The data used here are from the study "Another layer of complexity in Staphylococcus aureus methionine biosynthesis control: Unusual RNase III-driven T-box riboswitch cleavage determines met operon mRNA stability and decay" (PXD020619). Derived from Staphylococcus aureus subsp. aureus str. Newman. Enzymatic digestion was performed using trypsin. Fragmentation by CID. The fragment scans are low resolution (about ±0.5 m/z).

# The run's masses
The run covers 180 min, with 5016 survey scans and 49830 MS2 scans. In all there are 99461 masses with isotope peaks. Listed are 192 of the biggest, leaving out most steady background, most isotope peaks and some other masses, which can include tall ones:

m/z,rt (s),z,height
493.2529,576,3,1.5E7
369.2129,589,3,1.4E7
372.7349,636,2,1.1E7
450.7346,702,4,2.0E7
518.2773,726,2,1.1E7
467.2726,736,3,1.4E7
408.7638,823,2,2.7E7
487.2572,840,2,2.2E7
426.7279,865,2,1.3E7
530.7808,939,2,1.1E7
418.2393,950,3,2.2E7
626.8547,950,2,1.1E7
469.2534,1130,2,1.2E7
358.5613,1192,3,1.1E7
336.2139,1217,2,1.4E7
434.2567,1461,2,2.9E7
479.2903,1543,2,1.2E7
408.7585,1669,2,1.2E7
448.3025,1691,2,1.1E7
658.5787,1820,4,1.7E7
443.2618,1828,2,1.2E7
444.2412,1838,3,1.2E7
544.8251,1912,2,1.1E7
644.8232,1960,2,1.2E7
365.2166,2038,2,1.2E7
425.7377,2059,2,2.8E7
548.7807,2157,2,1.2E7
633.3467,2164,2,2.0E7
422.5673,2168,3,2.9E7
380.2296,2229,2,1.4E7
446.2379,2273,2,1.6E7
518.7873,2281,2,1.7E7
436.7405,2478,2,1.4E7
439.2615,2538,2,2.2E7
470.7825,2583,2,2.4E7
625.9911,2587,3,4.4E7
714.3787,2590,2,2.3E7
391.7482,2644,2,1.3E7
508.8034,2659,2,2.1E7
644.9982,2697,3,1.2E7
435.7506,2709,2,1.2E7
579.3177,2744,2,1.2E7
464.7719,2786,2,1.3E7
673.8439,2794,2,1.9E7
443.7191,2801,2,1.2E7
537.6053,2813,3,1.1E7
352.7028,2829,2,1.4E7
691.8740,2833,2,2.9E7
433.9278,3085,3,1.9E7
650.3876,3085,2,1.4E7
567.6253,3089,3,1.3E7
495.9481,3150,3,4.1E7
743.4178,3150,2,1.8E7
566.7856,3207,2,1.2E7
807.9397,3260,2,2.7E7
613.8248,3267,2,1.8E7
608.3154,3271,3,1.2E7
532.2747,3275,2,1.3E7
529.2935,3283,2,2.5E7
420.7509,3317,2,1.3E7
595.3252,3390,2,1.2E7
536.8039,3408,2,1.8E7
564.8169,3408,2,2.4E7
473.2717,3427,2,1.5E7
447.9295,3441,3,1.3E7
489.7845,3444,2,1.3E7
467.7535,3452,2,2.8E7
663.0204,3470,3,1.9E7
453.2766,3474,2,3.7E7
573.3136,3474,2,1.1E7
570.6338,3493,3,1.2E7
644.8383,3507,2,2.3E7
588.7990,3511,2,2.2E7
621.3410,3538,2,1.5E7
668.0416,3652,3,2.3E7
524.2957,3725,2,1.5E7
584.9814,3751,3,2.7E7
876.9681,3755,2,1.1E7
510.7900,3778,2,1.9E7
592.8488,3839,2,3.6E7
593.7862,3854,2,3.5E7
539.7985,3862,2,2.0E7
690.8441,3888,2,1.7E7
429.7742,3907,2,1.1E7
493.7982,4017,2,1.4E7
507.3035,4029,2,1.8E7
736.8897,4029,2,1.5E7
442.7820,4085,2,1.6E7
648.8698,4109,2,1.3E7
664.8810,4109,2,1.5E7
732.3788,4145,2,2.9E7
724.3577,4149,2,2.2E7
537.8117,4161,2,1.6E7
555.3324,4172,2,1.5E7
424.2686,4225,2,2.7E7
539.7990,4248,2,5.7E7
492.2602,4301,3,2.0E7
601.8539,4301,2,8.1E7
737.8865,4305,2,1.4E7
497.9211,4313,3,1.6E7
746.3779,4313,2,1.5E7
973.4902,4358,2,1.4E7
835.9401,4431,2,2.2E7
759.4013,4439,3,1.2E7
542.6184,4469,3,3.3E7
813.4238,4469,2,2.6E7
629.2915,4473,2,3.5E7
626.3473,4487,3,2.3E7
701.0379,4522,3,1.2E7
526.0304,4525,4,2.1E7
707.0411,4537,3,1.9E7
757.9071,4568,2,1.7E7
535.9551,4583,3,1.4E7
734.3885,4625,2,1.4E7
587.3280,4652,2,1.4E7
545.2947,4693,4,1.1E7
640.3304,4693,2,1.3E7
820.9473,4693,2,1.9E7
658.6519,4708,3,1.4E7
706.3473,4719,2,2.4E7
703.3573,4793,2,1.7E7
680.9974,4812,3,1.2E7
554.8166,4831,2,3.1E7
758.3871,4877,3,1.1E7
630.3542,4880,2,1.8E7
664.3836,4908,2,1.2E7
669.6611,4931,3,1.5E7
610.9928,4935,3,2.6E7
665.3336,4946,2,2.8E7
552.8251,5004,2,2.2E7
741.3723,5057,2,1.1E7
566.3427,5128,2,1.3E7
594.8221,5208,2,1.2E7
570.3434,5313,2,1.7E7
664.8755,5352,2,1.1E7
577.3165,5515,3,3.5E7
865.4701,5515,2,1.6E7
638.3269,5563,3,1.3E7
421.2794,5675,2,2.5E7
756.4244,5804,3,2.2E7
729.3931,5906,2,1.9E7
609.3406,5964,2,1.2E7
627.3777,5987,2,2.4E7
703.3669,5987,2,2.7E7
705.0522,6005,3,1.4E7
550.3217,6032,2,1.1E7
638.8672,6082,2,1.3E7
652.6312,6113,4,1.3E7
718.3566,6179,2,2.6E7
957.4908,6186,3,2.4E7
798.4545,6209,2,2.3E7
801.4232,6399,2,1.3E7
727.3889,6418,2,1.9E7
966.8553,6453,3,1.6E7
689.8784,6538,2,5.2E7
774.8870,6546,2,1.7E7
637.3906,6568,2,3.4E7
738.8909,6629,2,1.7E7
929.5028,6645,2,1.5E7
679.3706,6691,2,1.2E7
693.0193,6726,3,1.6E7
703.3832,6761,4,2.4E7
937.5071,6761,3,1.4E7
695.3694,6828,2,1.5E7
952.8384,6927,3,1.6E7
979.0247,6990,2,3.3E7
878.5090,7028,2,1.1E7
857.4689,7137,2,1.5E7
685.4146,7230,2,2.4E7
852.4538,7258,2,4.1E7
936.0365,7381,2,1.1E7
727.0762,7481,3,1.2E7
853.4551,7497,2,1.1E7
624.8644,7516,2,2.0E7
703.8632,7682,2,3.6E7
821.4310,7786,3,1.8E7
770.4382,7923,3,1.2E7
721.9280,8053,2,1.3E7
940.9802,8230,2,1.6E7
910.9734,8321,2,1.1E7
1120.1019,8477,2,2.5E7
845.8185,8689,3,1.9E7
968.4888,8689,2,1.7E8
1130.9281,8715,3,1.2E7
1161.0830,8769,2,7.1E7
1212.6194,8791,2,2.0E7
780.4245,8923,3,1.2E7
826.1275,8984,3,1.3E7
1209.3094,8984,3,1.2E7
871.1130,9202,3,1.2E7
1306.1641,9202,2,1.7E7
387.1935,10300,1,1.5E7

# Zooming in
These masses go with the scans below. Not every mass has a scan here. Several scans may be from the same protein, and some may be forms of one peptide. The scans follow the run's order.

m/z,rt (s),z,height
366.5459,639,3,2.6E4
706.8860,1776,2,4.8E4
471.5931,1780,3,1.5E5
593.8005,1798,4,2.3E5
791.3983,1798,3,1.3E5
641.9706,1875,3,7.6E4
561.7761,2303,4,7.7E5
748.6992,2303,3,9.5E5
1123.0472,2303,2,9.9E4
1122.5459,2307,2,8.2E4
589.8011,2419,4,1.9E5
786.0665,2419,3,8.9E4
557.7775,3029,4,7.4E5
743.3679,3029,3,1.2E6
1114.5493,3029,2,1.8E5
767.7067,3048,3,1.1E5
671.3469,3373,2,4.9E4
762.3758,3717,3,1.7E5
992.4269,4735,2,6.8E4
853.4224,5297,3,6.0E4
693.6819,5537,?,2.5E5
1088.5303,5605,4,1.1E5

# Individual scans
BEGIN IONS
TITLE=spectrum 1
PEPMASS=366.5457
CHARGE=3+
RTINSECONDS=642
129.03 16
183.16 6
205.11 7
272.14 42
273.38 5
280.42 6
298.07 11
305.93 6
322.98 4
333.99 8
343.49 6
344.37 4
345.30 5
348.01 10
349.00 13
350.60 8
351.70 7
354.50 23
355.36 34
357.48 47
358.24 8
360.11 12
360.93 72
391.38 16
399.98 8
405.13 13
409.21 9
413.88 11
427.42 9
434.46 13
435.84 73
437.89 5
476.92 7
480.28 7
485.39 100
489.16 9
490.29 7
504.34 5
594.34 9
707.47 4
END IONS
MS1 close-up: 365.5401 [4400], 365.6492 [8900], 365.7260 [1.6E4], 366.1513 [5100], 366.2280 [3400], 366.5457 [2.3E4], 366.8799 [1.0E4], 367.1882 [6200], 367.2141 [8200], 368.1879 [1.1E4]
Peaks accounted for:
- 205.11: y3++
- 272.14: y2
- 298.07: y5++
- 354.50: y6++
- 360.93: precursor-H2O+++
- 391.38: b3 or y3-H2O
- 409.21: y3
- 413.88: b7++
- 435.84: y7++
- 480.28: y4
- 485.39: y8++
- 504.34: b4
- 594.34: y5
- 707.47: y6
Rank 1: KVYLNAHPR
Match confidence: high, 99%

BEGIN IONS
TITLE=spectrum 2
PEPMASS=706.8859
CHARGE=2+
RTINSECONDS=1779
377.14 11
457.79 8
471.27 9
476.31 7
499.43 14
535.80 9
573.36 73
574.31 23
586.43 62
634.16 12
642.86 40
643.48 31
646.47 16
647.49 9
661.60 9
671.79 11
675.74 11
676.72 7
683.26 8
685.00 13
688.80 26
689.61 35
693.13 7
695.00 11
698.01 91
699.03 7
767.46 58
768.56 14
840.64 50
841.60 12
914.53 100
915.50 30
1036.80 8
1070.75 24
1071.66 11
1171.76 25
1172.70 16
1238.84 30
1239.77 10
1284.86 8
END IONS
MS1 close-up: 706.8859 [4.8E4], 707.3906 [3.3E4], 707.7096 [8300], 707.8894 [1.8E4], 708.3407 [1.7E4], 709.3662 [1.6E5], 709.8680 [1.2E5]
Peaks accounted for:
- 377.14: y3
- 457.79: y8++
- 471.27: a5
- 476.31: y4
- 499.43: b5
- 535.80: y10++
- 573.36: y5
- 574.31: y5 iso1
- 586.43: y11++
- 634.16: y12-H2O++
- 642.86: y12++
- 646.47: b6
- 698.01: precursor-H2O++
- 767.46: y7
- 768.56: y7 iso1
- 840.64: b8
- 841.60: b8 iso1
- 914.53: y8
- 915.50: y8 iso1
- 1036.80: b10
- 1070.75: y10
- 1071.66: y10 iso1
- 1171.76: y11
- 1172.70: y11 iso1
- 1238.84: b12
- 1239.77: b12 iso1
- 1284.86: y12
Rank 1: KLTGVFGHPVSDR
Match confidence: high, 99%

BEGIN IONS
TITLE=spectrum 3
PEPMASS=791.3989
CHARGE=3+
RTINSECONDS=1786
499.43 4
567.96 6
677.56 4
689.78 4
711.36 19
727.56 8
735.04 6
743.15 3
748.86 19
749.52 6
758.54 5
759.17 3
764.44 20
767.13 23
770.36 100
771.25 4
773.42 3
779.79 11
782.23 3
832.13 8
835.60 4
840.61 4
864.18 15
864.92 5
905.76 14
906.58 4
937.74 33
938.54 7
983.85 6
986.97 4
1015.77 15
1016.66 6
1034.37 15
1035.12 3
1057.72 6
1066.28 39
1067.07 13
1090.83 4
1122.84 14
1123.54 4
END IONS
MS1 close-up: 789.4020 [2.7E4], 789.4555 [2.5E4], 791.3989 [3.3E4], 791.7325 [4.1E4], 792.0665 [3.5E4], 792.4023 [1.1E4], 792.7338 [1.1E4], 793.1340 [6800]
Against scan 2, the neutral mass is about 959.42 Da heavier. The peaks in common include scan 2's b5 and b8. Shifted by that mass, divided by the ion's charge: that scan's y8++ to 937.74 (y17++ here), y10++ to 1015.77 (y19++ here), y11++ to 1066.28 (y20++ here), y12++ to 1122.84 (y21++ here).
Peaks accounted for:
- 499.43: b5
- 567.96: y10++
- 711.36: y20+++
- 748.86: y21+++
- 767.13: y14++
- 835.60: y15++
- 840.61: b8
- 864.18: y16++
- 937.74: y17++
- 1015.77: y19++
- 1066.28: y20++
- 1122.84: y21++
- 1123.54: b11
Rank 1: KLTGVFGHPVSDRENSM[+15.9949]TAGPR
Match confidence: high, 99%

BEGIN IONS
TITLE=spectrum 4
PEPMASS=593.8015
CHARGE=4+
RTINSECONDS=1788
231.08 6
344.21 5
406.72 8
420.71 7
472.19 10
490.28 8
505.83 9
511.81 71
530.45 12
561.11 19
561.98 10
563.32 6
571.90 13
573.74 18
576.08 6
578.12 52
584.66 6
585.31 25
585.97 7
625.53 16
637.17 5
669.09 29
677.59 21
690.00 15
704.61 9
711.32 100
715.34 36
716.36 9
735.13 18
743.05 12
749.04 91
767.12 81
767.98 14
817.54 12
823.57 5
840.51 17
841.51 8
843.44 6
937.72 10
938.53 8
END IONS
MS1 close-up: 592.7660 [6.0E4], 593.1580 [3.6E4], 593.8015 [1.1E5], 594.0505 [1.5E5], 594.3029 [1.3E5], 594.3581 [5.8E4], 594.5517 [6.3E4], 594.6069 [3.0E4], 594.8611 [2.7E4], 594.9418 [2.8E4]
The same neutral mass as scan 3, in a different charge state and at about the same time. Recurring here: that scan's b8, y14++, y20+++ and y21+++.
Peaks accounted for:
- 420.71: b8++
- 511.81: y14+++
- 625.53: y11++ or y17+++
- 669.09: y12++
- 677.59: y19+++
- 711.32: y20+++
- 735.13: y7
- 749.04: y21+++
- 767.12: y14++
- 823.57: b8-NH3
- 840.51: b8
- 841.51: b8 iso1
- 937.72: y17++ or b9
Rank 1: KLTGVFGHPVSDRENSM[+15.9949]TAGPR
Match confidence: fairly high, 90%

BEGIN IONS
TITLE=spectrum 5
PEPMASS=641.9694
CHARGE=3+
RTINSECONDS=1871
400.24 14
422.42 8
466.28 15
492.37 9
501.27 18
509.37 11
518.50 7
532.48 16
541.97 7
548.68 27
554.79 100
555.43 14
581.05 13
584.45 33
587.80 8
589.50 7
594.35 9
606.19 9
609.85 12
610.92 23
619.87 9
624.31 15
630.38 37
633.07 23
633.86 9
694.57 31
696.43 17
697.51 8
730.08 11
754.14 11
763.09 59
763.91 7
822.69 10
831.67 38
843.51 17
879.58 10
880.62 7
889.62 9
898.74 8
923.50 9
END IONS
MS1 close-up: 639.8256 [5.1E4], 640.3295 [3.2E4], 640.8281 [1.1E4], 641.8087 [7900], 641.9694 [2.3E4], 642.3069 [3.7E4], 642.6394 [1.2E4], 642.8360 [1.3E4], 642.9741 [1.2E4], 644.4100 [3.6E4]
Peaks accounted for:
- 400.24: b3
- 422.42: y6++
- 466.28: y3
- 501.27: y8++
- 532.48: b10-H2O++
- 554.79: y14+++
- 594.35: y10++
- 624.31: b5
- 694.57: y12++
- 696.43: y5
- 697.51: y5 iso1
- 730.08: b13++
- 763.09: y13++
- 831.67: y14++
- 843.51: y6
- 889.62: b15++
- 923.50: b8
Rank 1: YVHHSLGEGTFDDYRK
Match confidence: high, 99%

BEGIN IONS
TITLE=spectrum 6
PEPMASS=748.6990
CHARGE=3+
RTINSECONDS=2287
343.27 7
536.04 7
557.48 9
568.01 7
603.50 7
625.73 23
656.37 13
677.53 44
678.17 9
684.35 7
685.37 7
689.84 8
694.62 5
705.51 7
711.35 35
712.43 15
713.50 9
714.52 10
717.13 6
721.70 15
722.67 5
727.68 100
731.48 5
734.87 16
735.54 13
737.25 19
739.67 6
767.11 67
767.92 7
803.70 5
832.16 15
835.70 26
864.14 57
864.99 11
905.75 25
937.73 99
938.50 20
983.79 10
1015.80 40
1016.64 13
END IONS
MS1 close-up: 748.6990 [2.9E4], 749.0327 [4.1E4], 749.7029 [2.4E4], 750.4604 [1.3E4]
Relative to scan 3, this peptide measures about 128.10 Da lighter. The peaks in common include that scan's y10++, y14++, y15++, y16++, y17++, y19++ and y20+++.
Peaks accounted for:
- 343.27: a4
- 557.48: y15+++ or b6-H2O
- 568.01: y10++
- 625.73: y11++ or y17+++
- 677.53: y19+++
- 711.35: y20+++
- 735.54: y7
- 767.11: y14++
- 835.70: y15++
- 864.14: y16++
- 937.73: y17++
- 1015.80: y19++
Rank 1: LTGVFGHPVSDRENSM[+15.9949]TAGPR
Match confidence: fairly high, 90%

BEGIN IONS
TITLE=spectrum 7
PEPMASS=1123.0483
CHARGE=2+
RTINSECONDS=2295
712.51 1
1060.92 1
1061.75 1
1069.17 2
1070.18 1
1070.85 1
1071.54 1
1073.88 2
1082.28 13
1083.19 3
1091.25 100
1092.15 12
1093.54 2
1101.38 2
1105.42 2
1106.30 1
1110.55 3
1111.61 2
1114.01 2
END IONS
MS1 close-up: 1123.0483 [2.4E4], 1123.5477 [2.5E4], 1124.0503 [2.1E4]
Peaks accounted for:
- 1110.55: b11
- 1111.61: b11 iso1
Rank 1: LTGVFGHPVSDRENSM[+15.9949]TAGPR picked at isotope +1
Match confidence: low, 50%
Could also be: something else (low, 50%)

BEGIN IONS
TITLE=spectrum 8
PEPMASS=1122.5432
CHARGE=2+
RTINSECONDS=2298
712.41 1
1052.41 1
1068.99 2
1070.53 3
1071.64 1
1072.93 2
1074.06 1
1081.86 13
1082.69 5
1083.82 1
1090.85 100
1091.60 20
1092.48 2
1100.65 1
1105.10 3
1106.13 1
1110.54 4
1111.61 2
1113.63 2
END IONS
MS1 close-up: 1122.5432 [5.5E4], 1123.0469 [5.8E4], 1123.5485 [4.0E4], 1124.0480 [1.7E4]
Peaks accounted for:
- 1110.54: b11
- 1111.61: b11 iso1
Rank 1: LTGVFGHPVSDRENSM[+15.9949]TAGPR
Match confidence: low, 60%
Could also be: something else (low, 40%)

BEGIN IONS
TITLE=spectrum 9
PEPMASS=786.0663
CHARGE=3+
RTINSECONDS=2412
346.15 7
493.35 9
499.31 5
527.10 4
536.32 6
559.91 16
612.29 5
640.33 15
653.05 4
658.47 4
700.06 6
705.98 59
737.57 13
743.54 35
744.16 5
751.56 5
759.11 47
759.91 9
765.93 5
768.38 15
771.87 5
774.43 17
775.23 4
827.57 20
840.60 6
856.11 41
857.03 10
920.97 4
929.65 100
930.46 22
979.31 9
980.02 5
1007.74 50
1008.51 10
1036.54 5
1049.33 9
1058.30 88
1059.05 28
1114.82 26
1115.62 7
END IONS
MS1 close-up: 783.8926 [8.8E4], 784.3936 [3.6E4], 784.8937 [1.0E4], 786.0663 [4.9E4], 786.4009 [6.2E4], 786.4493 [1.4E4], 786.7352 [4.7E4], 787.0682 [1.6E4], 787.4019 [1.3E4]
Relative to scan 3, the neutral mass is about 16.00 Da lighter. Recurring here: that scan's b5 and b8. Moved by the same mass, divided by the ion's charge: scan 3's y10++ to 559.91, y14++ to 759.11, y15++ to 827.57, y16++ to 856.11, y17++ to 929.65.
Peaks accounted for:
- 499.31: b5
- 559.91: y10++
- 705.98: y20+++
- 737.57: y21-H2O+++
- 743.54: y21+++
- 759.11: y14++
- 827.57: y15++
- 840.60: b8
- 856.11: y16++
- 929.65: y17++
- 979.31: y18++ or b18++
- 1007.74: y19++
- 1036.54: b10
- 1049.33: y20-H2O++ or y20-NH3++
- 1058.30: y20++
- 1114.82: y21++
Rank 1: KLTGVFGHPVSDRENSMTAGPR
Match confidence: fairly high, 90%

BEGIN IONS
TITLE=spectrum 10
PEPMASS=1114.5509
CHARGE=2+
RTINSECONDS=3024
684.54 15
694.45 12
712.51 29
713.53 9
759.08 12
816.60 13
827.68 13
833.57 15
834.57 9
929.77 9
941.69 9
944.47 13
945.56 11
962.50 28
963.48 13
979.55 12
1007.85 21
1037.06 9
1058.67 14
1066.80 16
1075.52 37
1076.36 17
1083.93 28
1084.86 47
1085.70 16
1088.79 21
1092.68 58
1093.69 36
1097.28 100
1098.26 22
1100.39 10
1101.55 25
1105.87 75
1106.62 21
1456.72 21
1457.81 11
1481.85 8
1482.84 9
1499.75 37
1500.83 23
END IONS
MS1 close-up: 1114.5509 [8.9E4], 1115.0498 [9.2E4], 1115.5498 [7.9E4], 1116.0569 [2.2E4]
Compared with scan 6, this peptide measures about 15.99 Da lighter. Shifted by that mass, divided by the ion's charge: that scan's y14++ to 759.08, y15++ to 827.68, y17++ to 929.77, y19++ to 1007.85.
Peaks accounted for:
- 684.54: a7
- 694.45: b7-H2O
- 712.51: b7
- 713.53: b7 iso1
- 759.08: y14++
- 827.68: y15++
- 833.57: y8
- 834.57: y8 iso1
- 929.77: y17++
- 944.47: y9-H2O
- 962.50: y9
- 963.48: y9 iso1
- 1007.85: y19++
- 1092.68: b11-H2O
- 1093.69: b11-H2O iso1
- 1101.55: y10-NH3
- 1105.87: precursor-H2O++
- 1499.75: y14-NH3
- 1500.83: y14-NH3 iso1
Rank 1: LTGVFGHPVSDRENSMTAGPR
Match confidence: fairly high, 90%

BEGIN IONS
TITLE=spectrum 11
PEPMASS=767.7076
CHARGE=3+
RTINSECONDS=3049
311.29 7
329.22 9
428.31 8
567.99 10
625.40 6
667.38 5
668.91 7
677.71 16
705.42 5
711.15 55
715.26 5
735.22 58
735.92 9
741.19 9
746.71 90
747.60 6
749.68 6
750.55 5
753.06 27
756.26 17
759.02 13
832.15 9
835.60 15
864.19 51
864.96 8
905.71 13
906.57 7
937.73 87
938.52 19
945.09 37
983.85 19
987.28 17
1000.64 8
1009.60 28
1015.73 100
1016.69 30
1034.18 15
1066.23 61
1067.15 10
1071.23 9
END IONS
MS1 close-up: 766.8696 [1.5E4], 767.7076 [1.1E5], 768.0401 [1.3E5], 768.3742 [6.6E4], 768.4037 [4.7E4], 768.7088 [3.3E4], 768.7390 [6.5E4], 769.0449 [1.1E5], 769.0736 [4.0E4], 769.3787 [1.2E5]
Compared with scan 6, the neutral mass is about 57.03 Da heavier. The peaks in common include that scan's y7, y10++, y15++, y16++, y17++ and y20+++.
Peaks accounted for:
- 329.22: y3 or b3
- 428.31: b4
- 567.99: y10++
- 668.91: y12++
- 677.71: y19+++ or b19+++
- 711.15: y20+++
- 735.22: y7
- 835.60: y15++
- 864.19: y16++
- 937.73: y17++
- 987.28: y18++ or b18++
- 1015.73: y19++ or b19++
- 1066.23: y20++
Rank 1: [+57.0215]-LTGVFGHPVSDRENSM[+15.9949]TAGPR
Match confidence: medium, 80%
Could also be: [+57.0215]-LTGVFGHPVSDRENSMTAGP[+15.9949]R (very low, 5%); something else (very low, 15%)
Too few site-determining ions to place the modification firmly.

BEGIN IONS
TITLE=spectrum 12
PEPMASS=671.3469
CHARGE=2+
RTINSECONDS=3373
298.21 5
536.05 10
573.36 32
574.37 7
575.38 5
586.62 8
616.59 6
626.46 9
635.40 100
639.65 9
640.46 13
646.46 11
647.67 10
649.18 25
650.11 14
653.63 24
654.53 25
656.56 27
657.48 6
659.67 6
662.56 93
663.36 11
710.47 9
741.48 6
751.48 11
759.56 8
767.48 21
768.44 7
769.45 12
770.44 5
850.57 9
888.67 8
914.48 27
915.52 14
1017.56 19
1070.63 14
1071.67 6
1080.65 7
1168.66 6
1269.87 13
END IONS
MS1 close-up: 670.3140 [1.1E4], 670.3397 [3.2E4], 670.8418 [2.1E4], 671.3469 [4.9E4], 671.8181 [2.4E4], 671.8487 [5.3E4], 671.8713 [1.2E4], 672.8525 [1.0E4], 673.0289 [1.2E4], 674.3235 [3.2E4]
Compared with scan 2, this peptide measures about 71.08 Da lighter. Recurring here: that scan's y5, y7, y8, y10, y10++ and y11++. Shifted by that mass: scan 2's b8 to 769.45 (b7 here).
Peaks accounted for:
- 536.05: y10++
- 573.36: y5
- 574.37: y5 iso1
- 586.62: y11++
- 662.56: precursor-H2O++
- 710.47: y6
- 741.48: a7
- 751.48: b7-H2O
- 767.48: y7
- 768.44: y7 iso1
- 769.45: b7
- 770.44: b7 iso1
- 914.48: y8
- 915.52: y8 iso1
- 1070.63: y10
- 1071.67: y10 iso1
Rank 1: [+57.0215]-LTGVFGHPVSDR
Match confidence: medium, 80%
Could also be: something else (very low, 20%)

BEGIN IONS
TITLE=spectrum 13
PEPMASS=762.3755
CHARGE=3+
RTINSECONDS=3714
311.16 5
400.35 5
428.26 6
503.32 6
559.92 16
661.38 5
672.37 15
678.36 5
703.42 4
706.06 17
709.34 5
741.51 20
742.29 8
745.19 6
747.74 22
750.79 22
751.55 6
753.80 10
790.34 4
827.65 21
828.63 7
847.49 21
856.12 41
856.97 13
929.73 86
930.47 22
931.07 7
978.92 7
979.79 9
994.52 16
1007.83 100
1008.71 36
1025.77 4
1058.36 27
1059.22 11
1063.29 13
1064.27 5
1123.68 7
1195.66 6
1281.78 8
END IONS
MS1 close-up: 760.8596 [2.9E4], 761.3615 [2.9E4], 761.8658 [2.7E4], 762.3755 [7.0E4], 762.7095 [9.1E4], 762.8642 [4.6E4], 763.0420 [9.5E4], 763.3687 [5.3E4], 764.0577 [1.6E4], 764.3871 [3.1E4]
Peaks accounted for:
- 428.26: b4
- 559.92: y10++
- 672.37: y19+++ or b19+++
- 706.06: y20+++
- 741.51: a7
- 827.65: b15++ or y15++
- 856.12: y16++
- 929.73: y17++
- 1007.83: y19++ or b19++
- 1058.36: y20++
Rank 1: [+57.0215]-LTGVFGHPVSDRENSMTAGPR
Match confidence: very low, 35%
Could also be: something else (medium, 65%)

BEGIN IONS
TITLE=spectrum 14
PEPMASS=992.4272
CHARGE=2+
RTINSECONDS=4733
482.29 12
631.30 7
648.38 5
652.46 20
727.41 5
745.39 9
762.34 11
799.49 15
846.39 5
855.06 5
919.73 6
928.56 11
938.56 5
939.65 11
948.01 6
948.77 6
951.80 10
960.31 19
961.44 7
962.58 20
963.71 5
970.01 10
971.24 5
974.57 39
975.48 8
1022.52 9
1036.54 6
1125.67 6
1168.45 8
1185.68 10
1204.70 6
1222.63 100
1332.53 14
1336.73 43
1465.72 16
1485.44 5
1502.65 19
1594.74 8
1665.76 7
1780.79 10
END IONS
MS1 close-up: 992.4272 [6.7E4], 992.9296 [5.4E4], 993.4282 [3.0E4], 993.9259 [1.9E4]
Peaks accounted for:
- 482.29: y4
- 631.30: b6-NH3
- 648.38: b6
- 652.46: y6
- 745.39: b7-NH3
- 762.34: b7
- 799.49: y7
- 855.06: y14++
- 928.56: y15++
- 962.58: y8
- 963.71: y8 iso1
- 1022.52: b9
- 1125.67: y9
- 1168.45: b10-NH3
- 1185.68: b10
- 1204.70: y10-H2O
- 1222.63: y10
- 1332.53: b11
- 1336.73: y11
- 1465.72: y12
- 1502.65: b13
- 1594.74: y13
- 1665.76: b14
- 1780.79: b15
Rank 1: GAFNEENPYYM[+15.9949]GIYDGK
Match confidence: high, 99%

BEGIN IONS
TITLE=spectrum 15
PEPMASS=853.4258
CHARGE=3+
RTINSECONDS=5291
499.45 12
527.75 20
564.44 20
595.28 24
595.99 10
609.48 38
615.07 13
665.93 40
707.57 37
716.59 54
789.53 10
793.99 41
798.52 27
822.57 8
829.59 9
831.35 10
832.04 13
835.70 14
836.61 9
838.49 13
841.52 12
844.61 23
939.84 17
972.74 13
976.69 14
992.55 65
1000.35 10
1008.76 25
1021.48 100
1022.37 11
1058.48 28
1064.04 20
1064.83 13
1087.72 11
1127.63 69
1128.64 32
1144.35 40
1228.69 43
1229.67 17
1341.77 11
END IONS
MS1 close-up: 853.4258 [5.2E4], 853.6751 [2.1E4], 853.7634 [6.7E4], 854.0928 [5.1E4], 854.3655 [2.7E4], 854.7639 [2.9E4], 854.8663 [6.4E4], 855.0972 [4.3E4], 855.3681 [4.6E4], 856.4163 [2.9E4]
Peaks accounted for:
- 499.45: b9++
- 527.75: b10++
- 564.44: y10++
- 609.48: b11++
- 615.07: y11++
- 665.93: b12++
- 707.57: b13-H2O++
- 716.59: y6 or b13++
- 798.52: b7
- 829.59: b15++
- 841.52: a8
- 972.74: b18++
- 1087.72: b20++
- 1127.63: y10
- 1128.64: y10 iso1
- 1144.35: b21++
- 1228.69: y11
- 1229.67: y11 iso1
- 1341.77: y12
Rank 1: M[+15.9949]FAHIT[-18.0106]VAQGYITPENATTEIPR
Match confidence: medium, 75%
Could also be: something else (very low, 25%)

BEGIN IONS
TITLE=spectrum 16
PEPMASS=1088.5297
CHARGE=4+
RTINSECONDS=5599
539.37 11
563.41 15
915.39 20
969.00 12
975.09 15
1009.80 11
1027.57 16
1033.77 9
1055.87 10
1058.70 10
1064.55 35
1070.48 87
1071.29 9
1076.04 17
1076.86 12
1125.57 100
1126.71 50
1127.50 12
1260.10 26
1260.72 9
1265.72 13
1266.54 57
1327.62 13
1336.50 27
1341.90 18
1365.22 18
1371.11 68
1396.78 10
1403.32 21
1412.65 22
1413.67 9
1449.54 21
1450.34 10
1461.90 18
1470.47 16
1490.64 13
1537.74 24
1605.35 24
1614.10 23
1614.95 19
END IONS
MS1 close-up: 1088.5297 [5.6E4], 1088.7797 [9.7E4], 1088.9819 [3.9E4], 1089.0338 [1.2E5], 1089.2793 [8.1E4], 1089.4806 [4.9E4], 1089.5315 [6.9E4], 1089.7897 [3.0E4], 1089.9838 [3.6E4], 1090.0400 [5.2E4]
Peaks accounted for:
- 539.37: b5-NH3
- 563.41: y9++
- 915.39: y7
- 1125.57: y9
- 1126.71: y9 iso1
- 1341.90: y35+++
- 1365.22: y23++
- 1371.11: y36+++
- 1412.65: y12
- 1413.67: y12 iso1
- 1449.54: y25++
- 1470.47: b26++
- 1614.10: b29++
Rank 1: QLSNISYTNNATFPAYHRPTSPDYTVGTEPLTQQTYFK
Match confidence: low, 60%
Could also be: something else (low, 40%)

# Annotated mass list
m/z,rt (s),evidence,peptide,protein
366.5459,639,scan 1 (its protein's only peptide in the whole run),KVYLNAHPR,xerC (rests on one peptide)
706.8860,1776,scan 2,KLTGVFGHPVSDR,katA (or a close relative)
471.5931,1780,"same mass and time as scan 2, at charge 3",KLTGVFGHPVSDR,katA (or a close relative)
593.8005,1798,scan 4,KLTGVFGHPVSDRENSM[+15.9949]TAGPR,katA (or a close relative)
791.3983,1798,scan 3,KLTGVFGHPVSDRENSM[+15.9949]TAGPR,katA (or a close relative)
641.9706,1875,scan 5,YVHHSLGEGTFDDYRK,ipdC
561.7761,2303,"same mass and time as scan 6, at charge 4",LTGVFGHPVSDRENSM[+15.9949]TAGPR,katA (or a close relative)
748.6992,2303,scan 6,LTGVFGHPVSDRENSM[+15.9949]TAGPR,katA (or a close relative)
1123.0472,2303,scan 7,LTGVFGHPVSDRENSM[+15.9949]TAGPR picked at isotope +1 (uncertain),"katA (or a close relative), if the peptide is right"
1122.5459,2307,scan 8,LTGVFGHPVSDRENSM[+15.9949]TAGPR (uncertain),"katA (or a close relative), if the peptide is right"
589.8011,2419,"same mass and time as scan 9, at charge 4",KLTGVFGHPVSDRENSMTAGPR,katA (or a close relative)
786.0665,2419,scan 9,KLTGVFGHPVSDRENSMTAGPR,katA (or a close relative)
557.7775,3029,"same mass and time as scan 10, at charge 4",LTGVFGHPVSDRENSMTAGPR,katA (or a close relative)
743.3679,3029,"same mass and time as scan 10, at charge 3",LTGVFGHPVSDRENSMTAGPR,katA (or a close relative)
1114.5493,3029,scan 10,LTGVFGHPVSDRENSMTAGPR,katA (or a close relative)
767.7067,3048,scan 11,[+57.0215]-LTGVFGHPVSDRENSM[+15.9949]TAGPR (site uncertain),katA (or a close relative)
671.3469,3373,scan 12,[+57.0215]-LTGVFGHPVSDR (uncertain),"katA (or a close relative), if the peptide is right"
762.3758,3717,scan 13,[+57.0215]-LTGVFGHPVSDRENSMTAGPR (only a guess),"katA (or a close relative), if the peptide is right"
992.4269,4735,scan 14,GAFNEENPYYM[+15.9949]GIYDGK,ipdC
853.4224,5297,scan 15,M[+15.9949]FAHIT[-18.0106]VAQGYITPENATTEIPR (uncertain),"ipdC, if the peptide is right"
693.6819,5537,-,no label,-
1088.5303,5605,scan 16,QLSNISYTNNATFPAYHRPTSPDYTVGTEPLTQQTYFK (uncertain),"ipdC, if the peptide is right"

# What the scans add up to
- Scans 2, 3, 4, 6, 9, 10 and 11: 3 peptides of Catalase (katA, Q99UE2). These scans cover residues 7-28 of its 505 residues. Each could also come from a close relative. Scans 7, 8, 12 and 13 may belong here too.
- Scans 5 and 14: 2 peptides of Alpha-keto-acid decarboxylase (ipdC, A0A0H3KDI8). These scans cover residues 111-126 and 243-259 of its 546 residues. Scans 15 and 16 may belong here too.